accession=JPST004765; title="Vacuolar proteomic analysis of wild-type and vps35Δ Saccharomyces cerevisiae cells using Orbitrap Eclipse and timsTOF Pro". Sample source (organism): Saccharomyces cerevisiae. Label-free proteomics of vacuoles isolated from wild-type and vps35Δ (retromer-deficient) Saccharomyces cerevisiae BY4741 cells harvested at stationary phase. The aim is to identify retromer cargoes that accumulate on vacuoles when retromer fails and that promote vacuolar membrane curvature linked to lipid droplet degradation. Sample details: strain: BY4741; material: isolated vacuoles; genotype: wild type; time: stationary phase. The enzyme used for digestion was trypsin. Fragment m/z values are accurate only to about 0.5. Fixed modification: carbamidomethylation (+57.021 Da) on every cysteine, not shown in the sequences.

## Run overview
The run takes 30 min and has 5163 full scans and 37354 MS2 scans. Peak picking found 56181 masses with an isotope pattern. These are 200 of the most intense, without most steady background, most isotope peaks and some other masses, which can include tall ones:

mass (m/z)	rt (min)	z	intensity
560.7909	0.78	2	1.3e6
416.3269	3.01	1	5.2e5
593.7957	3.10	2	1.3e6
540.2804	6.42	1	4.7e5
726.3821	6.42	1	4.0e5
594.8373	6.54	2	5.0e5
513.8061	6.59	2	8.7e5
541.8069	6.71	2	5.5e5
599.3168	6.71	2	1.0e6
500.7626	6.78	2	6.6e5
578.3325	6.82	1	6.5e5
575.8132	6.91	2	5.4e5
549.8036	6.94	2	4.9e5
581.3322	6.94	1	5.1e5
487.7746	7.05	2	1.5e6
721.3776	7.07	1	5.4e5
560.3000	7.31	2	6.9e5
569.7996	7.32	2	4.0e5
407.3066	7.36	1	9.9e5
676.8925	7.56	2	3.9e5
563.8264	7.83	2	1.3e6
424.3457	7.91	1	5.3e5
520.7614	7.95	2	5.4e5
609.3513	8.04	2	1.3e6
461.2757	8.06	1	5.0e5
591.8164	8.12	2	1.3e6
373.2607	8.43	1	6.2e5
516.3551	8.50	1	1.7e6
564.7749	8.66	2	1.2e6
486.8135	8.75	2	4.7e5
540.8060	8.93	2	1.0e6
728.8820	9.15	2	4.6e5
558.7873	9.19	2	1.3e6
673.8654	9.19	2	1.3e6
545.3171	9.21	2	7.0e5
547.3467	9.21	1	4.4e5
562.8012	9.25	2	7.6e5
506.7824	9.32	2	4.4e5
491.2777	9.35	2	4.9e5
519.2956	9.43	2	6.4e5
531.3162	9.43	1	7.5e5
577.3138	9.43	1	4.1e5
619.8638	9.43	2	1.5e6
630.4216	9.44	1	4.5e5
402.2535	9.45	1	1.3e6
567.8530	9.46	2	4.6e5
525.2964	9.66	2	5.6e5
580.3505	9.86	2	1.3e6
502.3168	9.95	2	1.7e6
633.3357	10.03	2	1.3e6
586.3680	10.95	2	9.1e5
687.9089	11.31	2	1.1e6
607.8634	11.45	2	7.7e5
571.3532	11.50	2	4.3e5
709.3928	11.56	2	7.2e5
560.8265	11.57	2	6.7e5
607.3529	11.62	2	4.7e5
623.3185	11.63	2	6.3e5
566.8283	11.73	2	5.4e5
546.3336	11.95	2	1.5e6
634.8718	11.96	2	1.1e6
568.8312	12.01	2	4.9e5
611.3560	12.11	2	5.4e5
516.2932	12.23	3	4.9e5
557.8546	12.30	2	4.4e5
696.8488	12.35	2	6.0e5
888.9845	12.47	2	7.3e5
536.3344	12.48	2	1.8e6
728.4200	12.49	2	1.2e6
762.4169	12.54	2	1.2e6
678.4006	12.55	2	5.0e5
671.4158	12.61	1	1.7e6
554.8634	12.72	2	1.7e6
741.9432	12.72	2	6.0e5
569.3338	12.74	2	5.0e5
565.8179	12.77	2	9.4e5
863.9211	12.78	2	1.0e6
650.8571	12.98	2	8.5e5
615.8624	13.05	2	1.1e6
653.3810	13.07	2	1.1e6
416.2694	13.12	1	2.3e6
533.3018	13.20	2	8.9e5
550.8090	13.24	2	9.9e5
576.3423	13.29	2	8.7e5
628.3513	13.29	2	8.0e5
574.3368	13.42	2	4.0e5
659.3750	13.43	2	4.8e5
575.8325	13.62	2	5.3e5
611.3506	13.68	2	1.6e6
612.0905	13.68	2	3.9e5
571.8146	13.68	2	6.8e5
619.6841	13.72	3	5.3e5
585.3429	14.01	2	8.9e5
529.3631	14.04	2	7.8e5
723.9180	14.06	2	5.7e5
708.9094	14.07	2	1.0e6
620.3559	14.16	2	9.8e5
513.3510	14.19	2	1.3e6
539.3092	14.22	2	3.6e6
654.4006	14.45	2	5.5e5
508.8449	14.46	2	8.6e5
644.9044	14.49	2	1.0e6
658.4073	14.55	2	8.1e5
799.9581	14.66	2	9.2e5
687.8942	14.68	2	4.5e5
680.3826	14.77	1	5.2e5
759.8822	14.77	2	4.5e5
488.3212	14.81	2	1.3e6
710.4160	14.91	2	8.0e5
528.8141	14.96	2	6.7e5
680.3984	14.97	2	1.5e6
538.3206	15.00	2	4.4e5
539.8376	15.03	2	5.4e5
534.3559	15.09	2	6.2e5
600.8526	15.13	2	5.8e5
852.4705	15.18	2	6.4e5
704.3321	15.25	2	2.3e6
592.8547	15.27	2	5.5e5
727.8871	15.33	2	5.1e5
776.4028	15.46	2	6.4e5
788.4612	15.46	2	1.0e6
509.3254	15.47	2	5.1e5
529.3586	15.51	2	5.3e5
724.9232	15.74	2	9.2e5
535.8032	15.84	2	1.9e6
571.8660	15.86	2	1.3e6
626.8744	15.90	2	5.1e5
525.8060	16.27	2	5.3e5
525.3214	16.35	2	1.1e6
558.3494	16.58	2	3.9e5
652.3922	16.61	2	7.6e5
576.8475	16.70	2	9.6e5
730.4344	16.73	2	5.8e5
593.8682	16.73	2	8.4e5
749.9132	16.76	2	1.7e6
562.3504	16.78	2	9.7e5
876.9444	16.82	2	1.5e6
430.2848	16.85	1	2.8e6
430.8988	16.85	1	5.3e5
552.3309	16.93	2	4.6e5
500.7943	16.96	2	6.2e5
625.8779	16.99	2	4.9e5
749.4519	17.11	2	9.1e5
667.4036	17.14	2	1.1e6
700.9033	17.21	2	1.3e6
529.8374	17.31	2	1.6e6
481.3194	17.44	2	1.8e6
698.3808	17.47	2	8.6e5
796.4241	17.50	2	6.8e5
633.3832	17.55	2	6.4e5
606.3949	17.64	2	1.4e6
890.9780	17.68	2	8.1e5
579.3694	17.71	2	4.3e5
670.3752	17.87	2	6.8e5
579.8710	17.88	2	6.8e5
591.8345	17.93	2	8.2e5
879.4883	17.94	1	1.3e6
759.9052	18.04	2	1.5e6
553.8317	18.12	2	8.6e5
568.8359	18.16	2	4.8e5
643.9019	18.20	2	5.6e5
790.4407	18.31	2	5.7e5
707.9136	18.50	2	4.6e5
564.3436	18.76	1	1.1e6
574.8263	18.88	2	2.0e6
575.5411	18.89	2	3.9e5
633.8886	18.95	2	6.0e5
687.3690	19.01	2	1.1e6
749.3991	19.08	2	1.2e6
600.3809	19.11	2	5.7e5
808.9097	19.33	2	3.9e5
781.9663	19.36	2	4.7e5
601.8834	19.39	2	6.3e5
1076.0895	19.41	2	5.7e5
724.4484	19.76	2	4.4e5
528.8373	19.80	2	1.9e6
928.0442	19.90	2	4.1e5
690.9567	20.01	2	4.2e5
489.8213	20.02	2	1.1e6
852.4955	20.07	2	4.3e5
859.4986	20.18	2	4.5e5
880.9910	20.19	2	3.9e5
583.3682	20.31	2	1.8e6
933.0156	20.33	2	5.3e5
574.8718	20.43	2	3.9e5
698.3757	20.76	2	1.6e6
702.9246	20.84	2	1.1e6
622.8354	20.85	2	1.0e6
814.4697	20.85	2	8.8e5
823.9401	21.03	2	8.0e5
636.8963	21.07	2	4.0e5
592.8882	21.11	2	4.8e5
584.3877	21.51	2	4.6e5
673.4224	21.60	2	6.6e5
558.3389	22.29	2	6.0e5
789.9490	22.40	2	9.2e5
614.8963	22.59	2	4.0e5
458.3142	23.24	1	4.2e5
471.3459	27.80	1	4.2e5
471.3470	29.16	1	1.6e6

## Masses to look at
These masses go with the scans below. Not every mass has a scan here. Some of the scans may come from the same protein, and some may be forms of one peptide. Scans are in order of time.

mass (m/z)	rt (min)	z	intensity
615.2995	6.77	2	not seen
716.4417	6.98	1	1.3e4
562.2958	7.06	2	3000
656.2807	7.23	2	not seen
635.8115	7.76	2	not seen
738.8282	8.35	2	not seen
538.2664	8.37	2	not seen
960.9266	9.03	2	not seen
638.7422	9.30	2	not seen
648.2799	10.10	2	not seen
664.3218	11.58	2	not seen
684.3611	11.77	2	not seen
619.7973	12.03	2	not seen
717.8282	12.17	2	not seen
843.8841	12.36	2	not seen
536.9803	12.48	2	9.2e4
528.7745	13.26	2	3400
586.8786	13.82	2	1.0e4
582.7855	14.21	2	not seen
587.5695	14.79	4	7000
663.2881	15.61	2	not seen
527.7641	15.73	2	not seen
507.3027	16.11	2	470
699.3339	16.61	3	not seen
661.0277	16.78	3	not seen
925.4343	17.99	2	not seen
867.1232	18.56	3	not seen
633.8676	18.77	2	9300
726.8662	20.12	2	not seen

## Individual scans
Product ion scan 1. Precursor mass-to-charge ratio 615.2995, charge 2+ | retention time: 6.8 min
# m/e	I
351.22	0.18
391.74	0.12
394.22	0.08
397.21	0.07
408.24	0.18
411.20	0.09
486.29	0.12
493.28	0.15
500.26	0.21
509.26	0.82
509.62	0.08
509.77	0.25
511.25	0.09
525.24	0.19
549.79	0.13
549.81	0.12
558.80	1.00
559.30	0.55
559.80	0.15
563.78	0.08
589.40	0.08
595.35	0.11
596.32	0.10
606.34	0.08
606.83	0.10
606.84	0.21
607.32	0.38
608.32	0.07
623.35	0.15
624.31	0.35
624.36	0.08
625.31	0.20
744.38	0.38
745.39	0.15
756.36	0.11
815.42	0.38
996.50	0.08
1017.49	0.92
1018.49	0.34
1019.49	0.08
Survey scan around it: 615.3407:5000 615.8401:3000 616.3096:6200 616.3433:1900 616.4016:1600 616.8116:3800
Sequences that fit:
- IVSDAHNVCSK | confident, 99%
From: Rab GDP-dissociation inhibitor (GDI1, P39958)
Matched peaks: y3 (394.22); b4-H2O (397.21); y7++ (408.24); b5 (486.29); y4 (493.28); y9++ (509.26); y10++ (558.80); y5-H2O (589.40); a6 (595.35); y5 (607.32); y5 isotope (608.32); b6 (623.35); y6 (744.38); y6 isotope (745.39); y7 (815.42); b9 (996.50); y9 (1017.49); y9 isotope (1018.49)

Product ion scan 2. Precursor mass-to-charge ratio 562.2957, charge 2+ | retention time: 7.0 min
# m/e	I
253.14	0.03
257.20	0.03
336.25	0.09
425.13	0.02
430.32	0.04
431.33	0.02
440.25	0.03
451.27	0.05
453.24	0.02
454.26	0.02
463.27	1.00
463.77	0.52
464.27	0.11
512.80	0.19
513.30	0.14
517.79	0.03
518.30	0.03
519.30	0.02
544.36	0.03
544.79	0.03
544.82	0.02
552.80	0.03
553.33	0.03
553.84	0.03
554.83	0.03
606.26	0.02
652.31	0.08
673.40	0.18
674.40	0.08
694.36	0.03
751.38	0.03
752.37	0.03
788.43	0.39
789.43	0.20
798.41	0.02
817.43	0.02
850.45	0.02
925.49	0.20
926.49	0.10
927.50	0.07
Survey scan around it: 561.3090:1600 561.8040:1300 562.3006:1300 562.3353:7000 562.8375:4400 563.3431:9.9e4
Sequences that fit:
- VVHDENGVVR | confident, 99%
From: Iron transporter SMF3 (SMF3, Q12078)
Matched peaks: y2-NH3 (257.20); b3 (336.25); y4 (430.32); b4 (451.27); y8++ (463.27); y9++ (512.80); y5 (544.36); prec-H2O++ (553.33); y6 (673.40); y6 isotope (674.40); b6 (694.36); b7 (751.38); y7 (788.43); y7 isotope (789.43); b8 (850.45); y8 (925.49); y8 isotope (926.49)

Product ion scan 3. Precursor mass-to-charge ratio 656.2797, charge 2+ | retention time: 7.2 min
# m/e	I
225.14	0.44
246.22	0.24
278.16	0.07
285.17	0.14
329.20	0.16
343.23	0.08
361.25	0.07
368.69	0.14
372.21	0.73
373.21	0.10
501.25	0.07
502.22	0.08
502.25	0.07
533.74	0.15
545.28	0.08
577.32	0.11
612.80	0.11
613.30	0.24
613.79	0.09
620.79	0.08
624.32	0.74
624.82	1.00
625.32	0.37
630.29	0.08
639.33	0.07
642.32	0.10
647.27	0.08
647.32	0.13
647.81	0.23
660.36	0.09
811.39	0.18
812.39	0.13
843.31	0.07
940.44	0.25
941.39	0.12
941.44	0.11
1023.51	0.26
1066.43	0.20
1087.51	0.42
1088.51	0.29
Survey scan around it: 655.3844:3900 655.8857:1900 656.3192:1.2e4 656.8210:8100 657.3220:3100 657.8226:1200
Sequences that fit:
- SHFESM(+15.99)TDDVK | confident, 99%
From: Rab GDP-dissociation inhibitor (GDI1, P39958)
Matched peaks: b2 (225.14); y2 (246.22); y3-H2O (343.23); y3 (361.25); b3 (372.21); b3 isotope (373.21); b4 (501.25); b9++ (533.74); y5 (577.32); y10++ (612.80); prec-H2O++ (647.32); y7 (811.39); y8 (940.44); y8 isotope (941.39); b9 (1066.43); y9 (1087.51); y9 isotope (1088.51)

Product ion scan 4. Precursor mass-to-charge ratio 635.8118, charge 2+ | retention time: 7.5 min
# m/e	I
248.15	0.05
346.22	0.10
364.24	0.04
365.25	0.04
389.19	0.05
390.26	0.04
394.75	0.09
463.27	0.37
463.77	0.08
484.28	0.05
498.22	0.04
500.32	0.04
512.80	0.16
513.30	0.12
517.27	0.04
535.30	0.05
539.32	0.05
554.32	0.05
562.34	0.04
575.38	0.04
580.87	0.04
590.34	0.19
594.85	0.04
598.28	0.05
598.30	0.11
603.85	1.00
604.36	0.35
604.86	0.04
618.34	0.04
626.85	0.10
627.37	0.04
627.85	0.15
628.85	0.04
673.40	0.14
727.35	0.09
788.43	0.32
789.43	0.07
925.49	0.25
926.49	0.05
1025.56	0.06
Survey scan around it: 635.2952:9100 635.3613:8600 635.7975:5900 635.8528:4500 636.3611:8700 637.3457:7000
Against scan 2, the neutral mass is about 147.03 Da heavier. The peaks in common include scan 2's y6, y7, y8, y8++ and y9++. Shifted by that mass: that scan's b4 to 598.30 (b5 here).
Sequences that fit:
- M(+15.99)VVHDENGVVR | confident, 99%
From: Iron transporter SMF3 (SMF3, Q12078)
Matched peaks: b3 (346.22); b6++ (364.24); y7++ (394.75); y8++ (463.27); y9++ (512.80); y10++ (562.34); b5 (598.30); prec-H2O++ (626.85); y6 (673.40); b6 (727.35); y7 (788.43); y7 isotope (789.43); y8 (925.49); y8 isotope (926.49)

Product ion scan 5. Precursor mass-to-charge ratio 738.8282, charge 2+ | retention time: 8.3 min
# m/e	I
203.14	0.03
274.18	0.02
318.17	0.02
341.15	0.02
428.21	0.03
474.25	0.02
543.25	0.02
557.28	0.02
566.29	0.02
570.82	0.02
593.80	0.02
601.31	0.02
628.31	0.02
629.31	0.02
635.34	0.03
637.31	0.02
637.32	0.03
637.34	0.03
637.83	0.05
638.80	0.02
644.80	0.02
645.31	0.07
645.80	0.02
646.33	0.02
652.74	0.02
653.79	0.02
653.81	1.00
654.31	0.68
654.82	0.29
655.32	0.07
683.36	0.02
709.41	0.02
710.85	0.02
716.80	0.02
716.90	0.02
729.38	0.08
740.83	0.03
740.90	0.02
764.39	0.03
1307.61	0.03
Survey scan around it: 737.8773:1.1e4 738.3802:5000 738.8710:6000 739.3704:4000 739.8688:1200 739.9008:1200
Sequences that fit: unknown

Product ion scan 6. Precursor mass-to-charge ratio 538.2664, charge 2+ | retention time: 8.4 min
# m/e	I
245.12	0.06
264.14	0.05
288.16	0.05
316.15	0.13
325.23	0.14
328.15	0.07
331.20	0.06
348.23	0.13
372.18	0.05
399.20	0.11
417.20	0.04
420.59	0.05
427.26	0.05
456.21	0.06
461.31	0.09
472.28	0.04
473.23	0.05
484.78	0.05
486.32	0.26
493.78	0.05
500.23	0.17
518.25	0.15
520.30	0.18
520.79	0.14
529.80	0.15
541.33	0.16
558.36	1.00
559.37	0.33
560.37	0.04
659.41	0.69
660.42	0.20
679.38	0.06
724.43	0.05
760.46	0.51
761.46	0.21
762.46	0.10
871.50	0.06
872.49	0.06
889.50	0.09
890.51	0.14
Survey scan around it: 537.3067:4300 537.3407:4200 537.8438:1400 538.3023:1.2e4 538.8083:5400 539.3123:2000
Sequences that fit:
- ADETTPLNSK | confident, 99%
From: Iron transporter SMF3 (SMF3, Q12078)
Matched peaks: a3 (288.16); b3 (316.15); y3-NH3 (331.20); y3 (348.23); b4-H2O (399.20); b4 (417.20); y4 (461.31); y9-H2O++ (493.78); b5-H2O (500.23); b5 (518.25); y5-NH3 (541.33); y5 (558.36); y5 isotope (559.37); y6 (659.41); y6 isotope (660.42); y7 (760.46); y7 isotope (761.46); y8-H2O (871.50); y8 (889.50)

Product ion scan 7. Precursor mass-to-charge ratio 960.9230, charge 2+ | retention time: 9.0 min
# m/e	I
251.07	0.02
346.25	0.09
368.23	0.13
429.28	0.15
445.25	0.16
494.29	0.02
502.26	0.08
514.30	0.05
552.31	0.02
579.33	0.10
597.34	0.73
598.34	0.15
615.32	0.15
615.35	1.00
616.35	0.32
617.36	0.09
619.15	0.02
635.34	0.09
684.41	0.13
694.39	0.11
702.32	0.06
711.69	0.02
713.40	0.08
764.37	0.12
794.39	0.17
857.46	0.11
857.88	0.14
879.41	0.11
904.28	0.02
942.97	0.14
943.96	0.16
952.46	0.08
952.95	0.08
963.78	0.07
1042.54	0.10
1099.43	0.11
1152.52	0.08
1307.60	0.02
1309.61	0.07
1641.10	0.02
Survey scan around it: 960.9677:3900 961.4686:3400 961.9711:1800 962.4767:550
Sequences that fit:
- GTSAQGLPGSGEDETTGNDK | probable, 90%
From: Putative lipase ATG15 (ATG15, P25641)
Matched peaks: b5 (445.25); b6 (502.26); b7-H2O (597.34); b7 (615.35); b7 isotope (616.35); y6 (635.34); a8 (684.41); b8-H2O (694.39); y7 (764.37); y8 (879.41); b12 (1042.54); y11 (1152.52)

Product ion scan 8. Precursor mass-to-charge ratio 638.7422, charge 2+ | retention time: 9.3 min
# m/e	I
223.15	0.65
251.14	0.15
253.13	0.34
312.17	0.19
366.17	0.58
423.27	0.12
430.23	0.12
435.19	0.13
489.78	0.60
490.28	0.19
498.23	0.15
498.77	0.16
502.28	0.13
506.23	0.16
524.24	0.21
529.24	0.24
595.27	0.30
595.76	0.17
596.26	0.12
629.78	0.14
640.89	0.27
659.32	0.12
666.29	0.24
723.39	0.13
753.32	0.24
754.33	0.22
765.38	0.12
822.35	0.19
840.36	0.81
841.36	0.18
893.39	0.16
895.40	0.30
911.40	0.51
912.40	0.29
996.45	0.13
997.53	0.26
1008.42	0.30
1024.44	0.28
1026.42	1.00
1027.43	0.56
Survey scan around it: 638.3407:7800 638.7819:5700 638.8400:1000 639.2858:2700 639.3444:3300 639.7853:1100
Sequences that fit:
- SYDASSHFESM(+15.99) | confident, 99%
From: Rab GDP-dissociation inhibitor (GDI1, P39958)
Matched peaks: a2 (223.15); b2 (251.14); y2 (253.13); b3 (366.17); b5-H2O (506.23); b5 (524.24); y4 (529.24); y10++ (595.27); prec-H2O++ (629.78); y5 (666.29); y6 (753.32); y7-H2O (822.35); y7 (840.36); y7 isotope (841.36); y8-H2O (893.39); b8 (895.40); y8 (911.40); y8 isotope (912.40); a9 (996.45); y9-H2O (1008.42); b9 (1024.44); y9 (1026.42); y9 isotope (1027.43)

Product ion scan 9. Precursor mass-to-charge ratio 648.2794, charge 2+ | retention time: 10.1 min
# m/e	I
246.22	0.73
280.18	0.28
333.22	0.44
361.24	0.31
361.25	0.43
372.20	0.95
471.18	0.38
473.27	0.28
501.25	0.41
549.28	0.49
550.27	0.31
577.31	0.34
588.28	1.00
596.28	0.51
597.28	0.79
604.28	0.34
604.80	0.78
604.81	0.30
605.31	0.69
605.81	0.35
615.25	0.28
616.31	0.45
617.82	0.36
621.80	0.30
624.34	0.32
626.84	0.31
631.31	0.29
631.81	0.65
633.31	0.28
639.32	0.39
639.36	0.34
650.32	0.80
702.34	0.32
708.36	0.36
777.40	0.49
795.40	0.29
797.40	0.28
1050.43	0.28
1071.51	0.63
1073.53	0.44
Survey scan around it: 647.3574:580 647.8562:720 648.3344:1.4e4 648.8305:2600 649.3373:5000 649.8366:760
Relative to scan 3, the neutral mass is about 16.00 Da lighter. Shared peaks include scan 3's b3, b4, y2, y3 and y5. Shifted by that mass, divided by the ion's charge: that scan's b9 to 1050.43, y7 to 795.40, y9 to 1071.51, y10++ to 604.80.
Sequences that fit:
- SHFESMTDDVK | confident, 99%
From: Rab GDP-dissociation inhibitor (GDI1, P39958)
Matched peaks: y2 (246.22); y5-H2O++ (280.18); y3 (361.25); b3 (372.20); a4 (473.27); b4 (501.25); y5 (577.31); b5 (588.28); y10++ (604.80); prec-H2O++ (639.32); y6 (708.36); y7 (795.40); b9 (1050.43); y9 (1071.51)

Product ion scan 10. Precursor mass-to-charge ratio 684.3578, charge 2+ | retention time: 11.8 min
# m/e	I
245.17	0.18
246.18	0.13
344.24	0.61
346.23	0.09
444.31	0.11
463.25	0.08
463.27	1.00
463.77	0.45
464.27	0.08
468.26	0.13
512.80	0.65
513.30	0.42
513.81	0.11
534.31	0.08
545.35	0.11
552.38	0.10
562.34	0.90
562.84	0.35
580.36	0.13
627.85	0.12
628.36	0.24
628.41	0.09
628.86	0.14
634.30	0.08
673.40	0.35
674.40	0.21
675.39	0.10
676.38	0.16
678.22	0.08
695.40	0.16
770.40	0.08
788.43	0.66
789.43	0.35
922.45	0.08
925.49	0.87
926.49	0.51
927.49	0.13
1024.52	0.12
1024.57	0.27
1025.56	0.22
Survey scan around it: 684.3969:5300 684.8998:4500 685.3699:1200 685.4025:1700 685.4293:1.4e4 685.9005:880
Against scan 2, this peptide measures about 244.12 Da heavier. Shared peaks include that scan's y6, y7, y8, y8++ and y9++. Moved by the same mass: that scan's b3 to 580.36 (b5 here), b4 to 695.40 (b6 here).
Sequences that fit:
- LMVVHDENGVVR | confident, 99%
From: Iron transporter SMF3 (SMF3, Q12078)
Matched peaks: b2 (245.17); b3 (344.24); y8++ (463.27); y9++ (512.80); a5 (552.38); b5-H2O or y10++ (562.34); b5 (580.36); y11++ (627.85); y6 (673.40); b6 (695.40); y7-H2O (770.40); y7 (788.43); y7 isotope (789.43); y8 (925.49); y8 isotope (926.49); y9 (1024.57); y9 isotope (1025.56)

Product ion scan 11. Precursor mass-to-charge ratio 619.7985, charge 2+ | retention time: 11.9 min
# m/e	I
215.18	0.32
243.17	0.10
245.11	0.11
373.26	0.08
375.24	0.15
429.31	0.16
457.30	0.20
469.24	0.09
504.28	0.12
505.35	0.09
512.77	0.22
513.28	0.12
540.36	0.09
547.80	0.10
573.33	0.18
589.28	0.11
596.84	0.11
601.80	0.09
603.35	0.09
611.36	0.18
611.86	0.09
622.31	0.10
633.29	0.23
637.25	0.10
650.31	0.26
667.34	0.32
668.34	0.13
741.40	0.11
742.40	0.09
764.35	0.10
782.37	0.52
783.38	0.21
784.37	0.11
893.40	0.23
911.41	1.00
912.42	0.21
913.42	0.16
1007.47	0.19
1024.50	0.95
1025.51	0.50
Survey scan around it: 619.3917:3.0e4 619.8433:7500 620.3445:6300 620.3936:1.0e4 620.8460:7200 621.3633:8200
Sequences that fit:
- TIIEDYENNK | confident, 99%
From: CRAL-TRIO domain-containing protein YKL091C (YKL091C, P33324)
Matched peaks: b2 (215.18); y2-H2O (243.17); y3 (375.24); a4 (429.31); b4 (457.30); y4 (504.28); y8++ (512.77); y5-NH3 (650.31); y5 (667.34); y5 isotope (668.34); y6-H2O (764.35); y6 (782.37); y6 isotope (783.38); y7-H2O (893.40); y7 (911.41); y7 isotope (912.42); y8-NH3 (1007.47); y8 (1024.50); y8 isotope (1025.51)

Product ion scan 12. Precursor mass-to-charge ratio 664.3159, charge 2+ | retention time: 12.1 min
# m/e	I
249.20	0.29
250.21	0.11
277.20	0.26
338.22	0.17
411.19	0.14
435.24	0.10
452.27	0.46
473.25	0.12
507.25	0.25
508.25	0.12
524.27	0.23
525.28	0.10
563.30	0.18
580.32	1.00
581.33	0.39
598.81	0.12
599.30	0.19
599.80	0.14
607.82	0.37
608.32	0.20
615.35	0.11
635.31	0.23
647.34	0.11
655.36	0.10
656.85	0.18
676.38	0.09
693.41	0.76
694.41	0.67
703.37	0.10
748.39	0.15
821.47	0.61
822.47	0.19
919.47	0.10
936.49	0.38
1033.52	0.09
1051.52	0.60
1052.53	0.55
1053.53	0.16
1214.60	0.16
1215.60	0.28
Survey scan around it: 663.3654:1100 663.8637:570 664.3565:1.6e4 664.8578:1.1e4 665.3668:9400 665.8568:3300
Sequences that fit:
- IYDDQLQNYR | confident, 99%
From: Protein ERP1 (ERP1, Q05359)
Matched peaks: a2 (249.20); b2 (277.20); y2 (338.22); y6++ (411.19); y3-NH3 (435.24); y3 (452.27); b4 (507.25); y4-NH3 (563.30); y4 (580.32); y4 isotope (581.33); y9-H2O++ (598.81); y9++ (607.82); b5 (635.31); prec-H2O++ (655.36); y5-NH3 (676.38); y5 (693.41); b6 (748.39); y6 (821.47); y6 isotope (822.47); y7-NH3 (919.47); y7 (936.49); y8-H2O (1033.52); y8 (1051.52); y9 (1214.60)

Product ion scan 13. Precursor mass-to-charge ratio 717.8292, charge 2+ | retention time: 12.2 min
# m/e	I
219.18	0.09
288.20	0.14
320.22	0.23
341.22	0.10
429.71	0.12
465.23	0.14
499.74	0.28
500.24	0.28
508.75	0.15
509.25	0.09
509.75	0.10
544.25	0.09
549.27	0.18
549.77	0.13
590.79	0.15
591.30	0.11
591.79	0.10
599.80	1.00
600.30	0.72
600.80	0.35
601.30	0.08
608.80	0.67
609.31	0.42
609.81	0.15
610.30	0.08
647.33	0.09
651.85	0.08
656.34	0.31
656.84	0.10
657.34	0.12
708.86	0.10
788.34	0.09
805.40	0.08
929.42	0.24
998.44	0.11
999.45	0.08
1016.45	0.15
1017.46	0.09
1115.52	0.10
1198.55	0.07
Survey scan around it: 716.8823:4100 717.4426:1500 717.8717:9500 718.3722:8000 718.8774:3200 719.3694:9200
Sequences that fit:
- QDHYGGEAASVTLS | confident, 99%
From: Rab GDP-dissociation inhibitor (GDI1, P39958)
Matched peaks: y2 (219.18); y3 (320.22); b8++ (429.71); b9++ (465.23); b10++ (508.75); b4 (544.25); b12++ (608.80); prec-H2O++ (708.86); b9 (929.42); b10-H2O (998.44); b10 (1016.45); b10 isotope (1017.46); b11 (1115.52); b12-H2O (1198.55)

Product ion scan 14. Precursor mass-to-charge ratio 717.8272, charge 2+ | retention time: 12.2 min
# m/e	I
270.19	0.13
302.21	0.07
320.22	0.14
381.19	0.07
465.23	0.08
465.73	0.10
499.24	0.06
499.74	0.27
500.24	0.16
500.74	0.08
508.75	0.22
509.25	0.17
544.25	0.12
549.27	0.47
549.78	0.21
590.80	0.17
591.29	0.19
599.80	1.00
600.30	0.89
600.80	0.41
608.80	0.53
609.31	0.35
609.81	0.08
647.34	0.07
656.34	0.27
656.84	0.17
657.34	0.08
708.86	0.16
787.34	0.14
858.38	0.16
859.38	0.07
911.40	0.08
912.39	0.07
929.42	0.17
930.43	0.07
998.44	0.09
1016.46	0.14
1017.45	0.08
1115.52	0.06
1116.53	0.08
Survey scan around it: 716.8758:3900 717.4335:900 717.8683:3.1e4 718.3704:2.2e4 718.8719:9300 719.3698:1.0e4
Same precursor as scan 13 and at about the same time. The peaks in common include that scan's b4, b9, b9++, b10, b10++, b11, b12++ and y3.
Sequences that fit:
- QDHYGGEAASVTLS | confident, 99%
From: Rab GDP-dissociation inhibitor (GDI1, P39958)
Matched peaks: y3-H2O (302.21); y3 (320.22); b3 (381.19); b9++ (465.23); b10++ (508.75); b4 (544.25); b11-H2O++ (549.27); b12-H2O++ (599.80); b12++ (608.80); prec-H2O++ (708.86); b7 (787.34); b8 (858.38); b8 isotope (859.38); b9-H2O (911.40); b9 (929.42); b9 isotope (930.43); b10-H2O (998.44); b10 (1016.46); b10 isotope (1017.45); b11 (1115.52)

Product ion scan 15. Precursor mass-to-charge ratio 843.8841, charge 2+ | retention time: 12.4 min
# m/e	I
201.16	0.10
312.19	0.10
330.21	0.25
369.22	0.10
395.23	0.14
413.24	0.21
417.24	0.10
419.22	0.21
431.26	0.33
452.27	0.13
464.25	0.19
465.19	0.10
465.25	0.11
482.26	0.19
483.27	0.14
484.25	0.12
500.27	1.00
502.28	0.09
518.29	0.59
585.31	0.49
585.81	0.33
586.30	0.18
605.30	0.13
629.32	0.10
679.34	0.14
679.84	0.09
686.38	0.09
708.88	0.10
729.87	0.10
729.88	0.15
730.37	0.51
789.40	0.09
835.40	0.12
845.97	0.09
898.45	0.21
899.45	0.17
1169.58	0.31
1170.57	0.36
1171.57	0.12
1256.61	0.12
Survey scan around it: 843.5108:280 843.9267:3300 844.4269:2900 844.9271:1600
Sequences that fit:
- EVTTSPSSPDSFNYR | confident, 99%
From: F-actin-capping protein subunit beta (CAP2, P13517)
Matched peaks: a2 (201.16); b3-H2O (312.19); b3 (330.21); b4-H2O (413.24); b4 (431.26); y3 (452.27); b5-H2O (500.27); b5 (518.29); y10++ (585.31); y12++ (679.34); y5 (686.38); y13++ (729.88); b8 (789.40); y7 (898.45); y10 (1169.58); y11 (1256.61)

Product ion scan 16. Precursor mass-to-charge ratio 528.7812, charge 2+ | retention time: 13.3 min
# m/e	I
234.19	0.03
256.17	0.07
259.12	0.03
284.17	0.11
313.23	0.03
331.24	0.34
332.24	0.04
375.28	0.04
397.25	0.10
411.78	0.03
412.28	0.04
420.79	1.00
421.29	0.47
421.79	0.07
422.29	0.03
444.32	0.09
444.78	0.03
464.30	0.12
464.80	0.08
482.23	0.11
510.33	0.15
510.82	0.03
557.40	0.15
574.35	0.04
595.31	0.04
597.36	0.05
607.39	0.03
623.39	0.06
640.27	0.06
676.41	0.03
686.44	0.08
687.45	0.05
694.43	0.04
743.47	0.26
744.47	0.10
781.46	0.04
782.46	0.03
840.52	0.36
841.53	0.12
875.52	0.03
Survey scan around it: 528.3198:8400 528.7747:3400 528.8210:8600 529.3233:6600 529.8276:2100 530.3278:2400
Sequences that fit:
- ESPGELLPSK | confident, 99%
From: Putative lipase ATG15 (ATG15, P25641)
Matched peaks: y2 (234.19); y3-H2O (313.23); y3 (331.24); y8++ (420.79); y4 (444.32); y9++ (464.30); b5-H2O (482.23); y5 (557.40); b6-H2O (595.31); y6 (686.44); y7 (743.47); y7 isotope (744.47); y8 (840.52); y8 isotope (841.53)

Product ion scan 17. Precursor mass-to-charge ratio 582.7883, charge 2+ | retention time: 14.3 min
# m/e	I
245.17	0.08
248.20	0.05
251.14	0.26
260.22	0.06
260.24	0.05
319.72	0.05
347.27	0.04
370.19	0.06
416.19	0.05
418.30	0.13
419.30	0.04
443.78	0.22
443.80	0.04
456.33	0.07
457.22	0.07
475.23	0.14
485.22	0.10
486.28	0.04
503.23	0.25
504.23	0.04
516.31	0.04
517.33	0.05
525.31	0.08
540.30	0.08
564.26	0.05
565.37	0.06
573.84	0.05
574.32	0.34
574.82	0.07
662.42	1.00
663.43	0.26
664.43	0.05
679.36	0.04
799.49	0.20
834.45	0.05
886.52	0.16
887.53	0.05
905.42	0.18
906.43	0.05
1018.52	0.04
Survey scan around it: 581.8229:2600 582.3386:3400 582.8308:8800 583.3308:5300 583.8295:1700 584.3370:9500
Sequences that fit:
- DYSHPFASLK | confident, 99%
From: Homoserine dehydrogenase (HOM6, P31116)
Matched peaks: a2 (251.14); y2 (260.22); y3 (347.27); y4 (418.30); y4 isotope (419.30); y8++ (443.78); a4 (475.23); b4-H2O (485.22); b4-H2O isotope (486.28); b4 (503.23); b4 isotope (504.23); y9++ (525.31); y5 (565.37); prec-H2O++ (573.84); y6 (662.42); y6 isotope (663.43); y7 (799.49); y8 (886.52); b8 (905.42); b8 isotope (906.43); b9 (1018.52)

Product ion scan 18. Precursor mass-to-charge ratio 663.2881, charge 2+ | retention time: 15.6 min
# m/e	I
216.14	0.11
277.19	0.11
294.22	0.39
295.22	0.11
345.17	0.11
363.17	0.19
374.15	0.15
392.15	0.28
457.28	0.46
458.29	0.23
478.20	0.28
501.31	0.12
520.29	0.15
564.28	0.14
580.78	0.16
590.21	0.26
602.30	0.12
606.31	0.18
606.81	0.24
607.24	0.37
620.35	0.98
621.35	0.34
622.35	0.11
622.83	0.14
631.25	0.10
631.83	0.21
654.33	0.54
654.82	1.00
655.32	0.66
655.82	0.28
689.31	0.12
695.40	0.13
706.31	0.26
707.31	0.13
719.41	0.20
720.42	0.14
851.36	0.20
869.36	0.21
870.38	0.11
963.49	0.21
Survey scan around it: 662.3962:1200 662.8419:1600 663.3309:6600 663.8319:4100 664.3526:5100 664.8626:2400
Sequences that fit:
- NTM(+15.99)DEVYYKF | confident, 99%
From: Rab GDP-dissociation inhibitor (GDI1, P39958)
Matched peaks: b2 (216.14); y2-NH3 (277.19); y2 (294.22); b3-H2O (345.17); b3 (363.17); y3 (457.28); b4 (478.20); b9++ (580.78); b5-NH3 (590.21); y4-H2O (602.30); y9++ (606.31); b5 (607.24); y4 (620.35); y4 isotope (621.35); prec-H2O++ (654.33); b6-NH3 (689.31); b6 (706.31); b6 isotope (707.31); y5 (719.41); b7-H2O (851.36); b7 (869.36); b7 isotope (870.38); y7 (963.49)

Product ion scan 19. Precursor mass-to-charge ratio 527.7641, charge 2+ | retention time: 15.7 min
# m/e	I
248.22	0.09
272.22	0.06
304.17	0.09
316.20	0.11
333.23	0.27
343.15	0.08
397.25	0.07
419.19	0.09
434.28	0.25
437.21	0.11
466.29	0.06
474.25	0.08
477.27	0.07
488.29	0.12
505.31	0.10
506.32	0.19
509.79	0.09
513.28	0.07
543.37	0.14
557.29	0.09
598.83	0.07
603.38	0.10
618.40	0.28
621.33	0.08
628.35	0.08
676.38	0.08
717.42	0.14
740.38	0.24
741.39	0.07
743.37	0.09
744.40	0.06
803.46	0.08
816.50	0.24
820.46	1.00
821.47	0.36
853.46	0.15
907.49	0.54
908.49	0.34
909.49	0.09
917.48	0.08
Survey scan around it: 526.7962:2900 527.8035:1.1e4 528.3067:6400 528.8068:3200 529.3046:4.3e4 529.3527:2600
Sequences that fit:
- FSSDLATWK | confident, 99%
From: Homoserine dehydrogenase (HOM6, P31116)
Matched peaks: b3-H2O (304.17); y2-NH3 (316.20); y2 (333.23); b4-H2O (419.19); y3 (434.28); b4 (437.21); y4-NH3 (488.29); y4 (505.31); b6-H2O (603.38); y5 (618.40); b6 (621.33); y7-NH3 (803.46); y7 (820.46); y7 isotope (821.47); y8 (907.49)

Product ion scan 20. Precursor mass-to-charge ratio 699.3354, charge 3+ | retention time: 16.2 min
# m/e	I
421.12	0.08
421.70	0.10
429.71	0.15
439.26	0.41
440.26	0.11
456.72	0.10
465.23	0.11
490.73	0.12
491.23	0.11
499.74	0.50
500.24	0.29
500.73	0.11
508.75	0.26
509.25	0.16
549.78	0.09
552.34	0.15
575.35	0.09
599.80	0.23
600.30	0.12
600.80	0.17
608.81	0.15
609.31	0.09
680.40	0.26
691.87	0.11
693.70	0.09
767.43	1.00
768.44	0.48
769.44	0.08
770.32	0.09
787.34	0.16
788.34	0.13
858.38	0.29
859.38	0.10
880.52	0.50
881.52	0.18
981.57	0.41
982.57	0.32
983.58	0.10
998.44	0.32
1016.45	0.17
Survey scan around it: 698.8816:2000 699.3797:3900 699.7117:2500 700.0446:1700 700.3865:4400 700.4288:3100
Compared with scan 13, this peptide measures about 661.34 Da heavier. The peaks in common include that scan's b8++, b9++, b10, b10++ and b12++. Moved by the same mass: that scan's y2 to 880.52 (y7 here), y3 to 981.57 (y8 here).
Sequences that fit:
- QDHYGGEAASVTLSQLYEK | confident, 99%
From: Rab GDP-dissociation inhibitor (GDI1, P39958)
Matched peaks: b8++ (429.71); y3 (439.26); y3 isotope (440.26); b9++ (465.23); b10-H2O++ (499.74); b10++ (508.75); y4 (552.34); b12-H2O++ (599.80); b12++ (608.81); y5 (680.40); prec-H2O+++ (693.70); y6 (767.43); y6 isotope (768.44); b7-NH3 (770.32); b7 (787.34); b8 (858.38); b8 isotope (859.38); y7 (880.52); y7 isotope (881.52); y8 (981.57); y8 isotope (982.57); b10-H2O (998.44); b10 (1016.45)

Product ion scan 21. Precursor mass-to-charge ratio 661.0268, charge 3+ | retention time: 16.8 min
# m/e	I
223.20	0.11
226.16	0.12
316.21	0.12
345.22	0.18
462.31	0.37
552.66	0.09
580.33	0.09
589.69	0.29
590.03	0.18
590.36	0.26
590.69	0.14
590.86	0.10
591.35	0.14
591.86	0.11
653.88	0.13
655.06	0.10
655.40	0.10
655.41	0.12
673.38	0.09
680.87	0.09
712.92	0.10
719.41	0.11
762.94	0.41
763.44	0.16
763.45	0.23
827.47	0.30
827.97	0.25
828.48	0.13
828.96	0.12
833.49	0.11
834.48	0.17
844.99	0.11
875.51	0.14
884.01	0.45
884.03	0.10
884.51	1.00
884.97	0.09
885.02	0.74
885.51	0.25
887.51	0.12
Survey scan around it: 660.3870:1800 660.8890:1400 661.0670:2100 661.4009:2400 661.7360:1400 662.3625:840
Sequences that fit:
- TIIETDKPHIELEPAFK | confident, 99%
From: Rab GDP-dissociation inhibitor (GDI1, P39958)
Matched peaks: y4 (462.31); b6 (673.38); y13++ (762.94); y14++ (827.47); y7 (833.49); y15++ (884.01)

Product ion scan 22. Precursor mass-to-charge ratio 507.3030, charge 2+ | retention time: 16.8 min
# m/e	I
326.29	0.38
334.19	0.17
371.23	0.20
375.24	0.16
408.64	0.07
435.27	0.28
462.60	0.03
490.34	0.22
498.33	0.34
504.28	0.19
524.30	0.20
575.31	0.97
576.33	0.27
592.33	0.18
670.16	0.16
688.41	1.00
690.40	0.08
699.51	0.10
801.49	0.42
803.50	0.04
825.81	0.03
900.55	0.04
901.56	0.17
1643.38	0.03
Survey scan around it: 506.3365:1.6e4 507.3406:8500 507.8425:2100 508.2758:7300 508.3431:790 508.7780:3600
Sequences that fit:
- LVLLAEAER | confident, 99%
From: Homoserine dehydrogenase (HOM6, P31116)
Matched peaks: b3 (326.29); y3 (375.24); prec-H2O++ (498.33); y4 (504.28); y5 (575.31); y5 isotope (576.33); y6 (688.41); y7 (801.49); y8 (900.55)

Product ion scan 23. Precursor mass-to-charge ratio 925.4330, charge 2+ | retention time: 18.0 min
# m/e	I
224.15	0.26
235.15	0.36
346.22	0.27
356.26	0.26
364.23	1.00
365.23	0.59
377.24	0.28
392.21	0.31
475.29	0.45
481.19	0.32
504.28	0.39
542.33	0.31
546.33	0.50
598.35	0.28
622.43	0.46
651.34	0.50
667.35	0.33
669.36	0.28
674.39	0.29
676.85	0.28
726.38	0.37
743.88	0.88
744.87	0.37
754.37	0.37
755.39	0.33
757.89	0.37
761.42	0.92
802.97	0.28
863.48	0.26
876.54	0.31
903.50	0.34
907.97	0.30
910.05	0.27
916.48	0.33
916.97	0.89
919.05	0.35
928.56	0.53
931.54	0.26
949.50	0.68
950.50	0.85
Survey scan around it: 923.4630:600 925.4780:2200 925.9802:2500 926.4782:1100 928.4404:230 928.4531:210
Sequences that fit:
- SYIFNEFSTSQANDVK | probable, 90%
From: Homoserine dehydrogenase (HOM6, P31116)
Matched peaks: b3-H2O (346.22); b3 (364.23); y4 (475.29); y5 (546.33); y6 (674.39); a6 (726.38); y13++ (743.88); b6 (754.37); y7 (761.42); prec-H2O++ (916.48); y9-H2O (931.54); y9 (949.50)

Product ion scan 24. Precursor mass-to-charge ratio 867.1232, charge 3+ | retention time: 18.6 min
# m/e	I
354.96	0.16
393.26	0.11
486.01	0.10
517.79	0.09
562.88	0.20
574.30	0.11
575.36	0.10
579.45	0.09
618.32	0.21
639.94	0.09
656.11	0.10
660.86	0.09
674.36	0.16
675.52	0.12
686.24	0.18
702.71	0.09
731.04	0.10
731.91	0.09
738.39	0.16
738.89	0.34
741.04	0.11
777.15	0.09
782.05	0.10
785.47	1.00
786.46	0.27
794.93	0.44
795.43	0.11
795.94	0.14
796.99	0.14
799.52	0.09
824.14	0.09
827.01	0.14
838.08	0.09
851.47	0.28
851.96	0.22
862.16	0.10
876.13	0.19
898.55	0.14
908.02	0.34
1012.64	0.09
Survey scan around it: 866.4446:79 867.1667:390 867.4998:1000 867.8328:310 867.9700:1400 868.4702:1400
Sequences that fit:
- NHPVPNTSNADSLQIIIPQSQLGR | probable, 90%
From: Rab GDP-dissociation inhibitor (GDI1, P39958)
Matched peaks: y7++ (393.26); y10++ (562.88); b11++ (574.30); b14++ (738.39); y7 (785.47); y7 isotope (786.46); b15++ (794.93); b16++ (851.47); y8 (898.55); b17++ (908.02)

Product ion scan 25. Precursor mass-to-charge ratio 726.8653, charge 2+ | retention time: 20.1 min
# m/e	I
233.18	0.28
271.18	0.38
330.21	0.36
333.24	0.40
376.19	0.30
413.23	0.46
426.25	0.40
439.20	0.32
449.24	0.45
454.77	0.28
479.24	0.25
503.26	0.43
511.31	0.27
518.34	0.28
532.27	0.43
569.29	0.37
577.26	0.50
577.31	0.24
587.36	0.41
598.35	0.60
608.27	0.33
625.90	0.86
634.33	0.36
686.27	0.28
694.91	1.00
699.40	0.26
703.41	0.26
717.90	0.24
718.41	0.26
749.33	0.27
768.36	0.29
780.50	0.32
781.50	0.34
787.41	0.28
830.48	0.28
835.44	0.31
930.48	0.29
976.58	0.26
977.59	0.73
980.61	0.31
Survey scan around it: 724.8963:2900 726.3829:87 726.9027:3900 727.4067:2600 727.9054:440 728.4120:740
Sequences that fit: not identified

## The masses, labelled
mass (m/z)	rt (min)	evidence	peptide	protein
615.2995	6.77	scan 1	IVSDAHNVCSK	GDI1
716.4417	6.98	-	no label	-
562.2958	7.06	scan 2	VVHDENGVVR	SMF3
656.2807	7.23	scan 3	SHFESM(+15.99)TDDVK	GDI1
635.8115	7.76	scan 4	M(+15.99)VVHDENGVVR	SMF3
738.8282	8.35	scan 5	no label	-
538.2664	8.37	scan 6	ADETTPLNSK	SMF3
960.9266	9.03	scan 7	GTSAQGLPGSGEDETTGNDK	ATG15
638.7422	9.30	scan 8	SYDASSHFESM(+15.99)	GDI1
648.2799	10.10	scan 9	SHFESMTDDVK	GDI1
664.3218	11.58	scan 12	IYDDQLQNYR	ERP1
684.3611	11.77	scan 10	LMVVHDENGVVR	SMF3
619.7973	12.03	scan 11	TIIEDYENNK	YKL091C
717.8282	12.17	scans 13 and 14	QDHYGGEAASVTLS	GDI1
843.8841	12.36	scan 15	EVTTSPSSPDSFNYR	CAP2
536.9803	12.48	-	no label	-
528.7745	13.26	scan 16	ESPGELLPSK	ATG15
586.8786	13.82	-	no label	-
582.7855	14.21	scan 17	DYSHPFASLK	HOM6
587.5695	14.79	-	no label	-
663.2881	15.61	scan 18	NTM(+15.99)DEVYYKF	GDI1
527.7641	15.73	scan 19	FSSDLATWK	HOM6
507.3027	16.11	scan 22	LVLLAEAER	HOM6
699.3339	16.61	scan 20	QDHYGGEAASVTLSQLYEK	GDI1
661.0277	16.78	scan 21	TIIETDKPHIELEPAFK	GDI1
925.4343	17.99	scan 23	SYIFNEFSTSQANDVK	HOM6
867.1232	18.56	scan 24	NHPVPNTSNADSLQIIIPQSQLGR	GDI1
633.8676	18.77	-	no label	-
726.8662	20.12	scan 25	no label	-

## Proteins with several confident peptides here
- Scans 1, 3, 8, 9, 13, 14, 18, 20, 21 and 24: 8 peptides of Rab GDP-dissociation inhibitor (GDI1, P39958). These scans cover residues 41-59, 174-183, 316-339, 347-357, 366-382 and 414-429 of its 451 residues.
- Scans 2, 4, 6 and 10: 4 peptides of Iron transporter SMF3 (SMF3, Q12078). These scans cover residues 401-412 and 421-430 of its 473 residues.
- Scans 7 and 16: 2 peptides of Putative lipase ATG15 (ATG15, P25641). These scans cover residues 241-260 and 353-362 of its 520 residues.
- Scans 17, 19, 22 and 23: 4 peptides of Homoserine dehydrogenase (HOM6, P31116). These scans cover residues 35-43, 120-128, 178-193 and 306-315 of its 359 residues.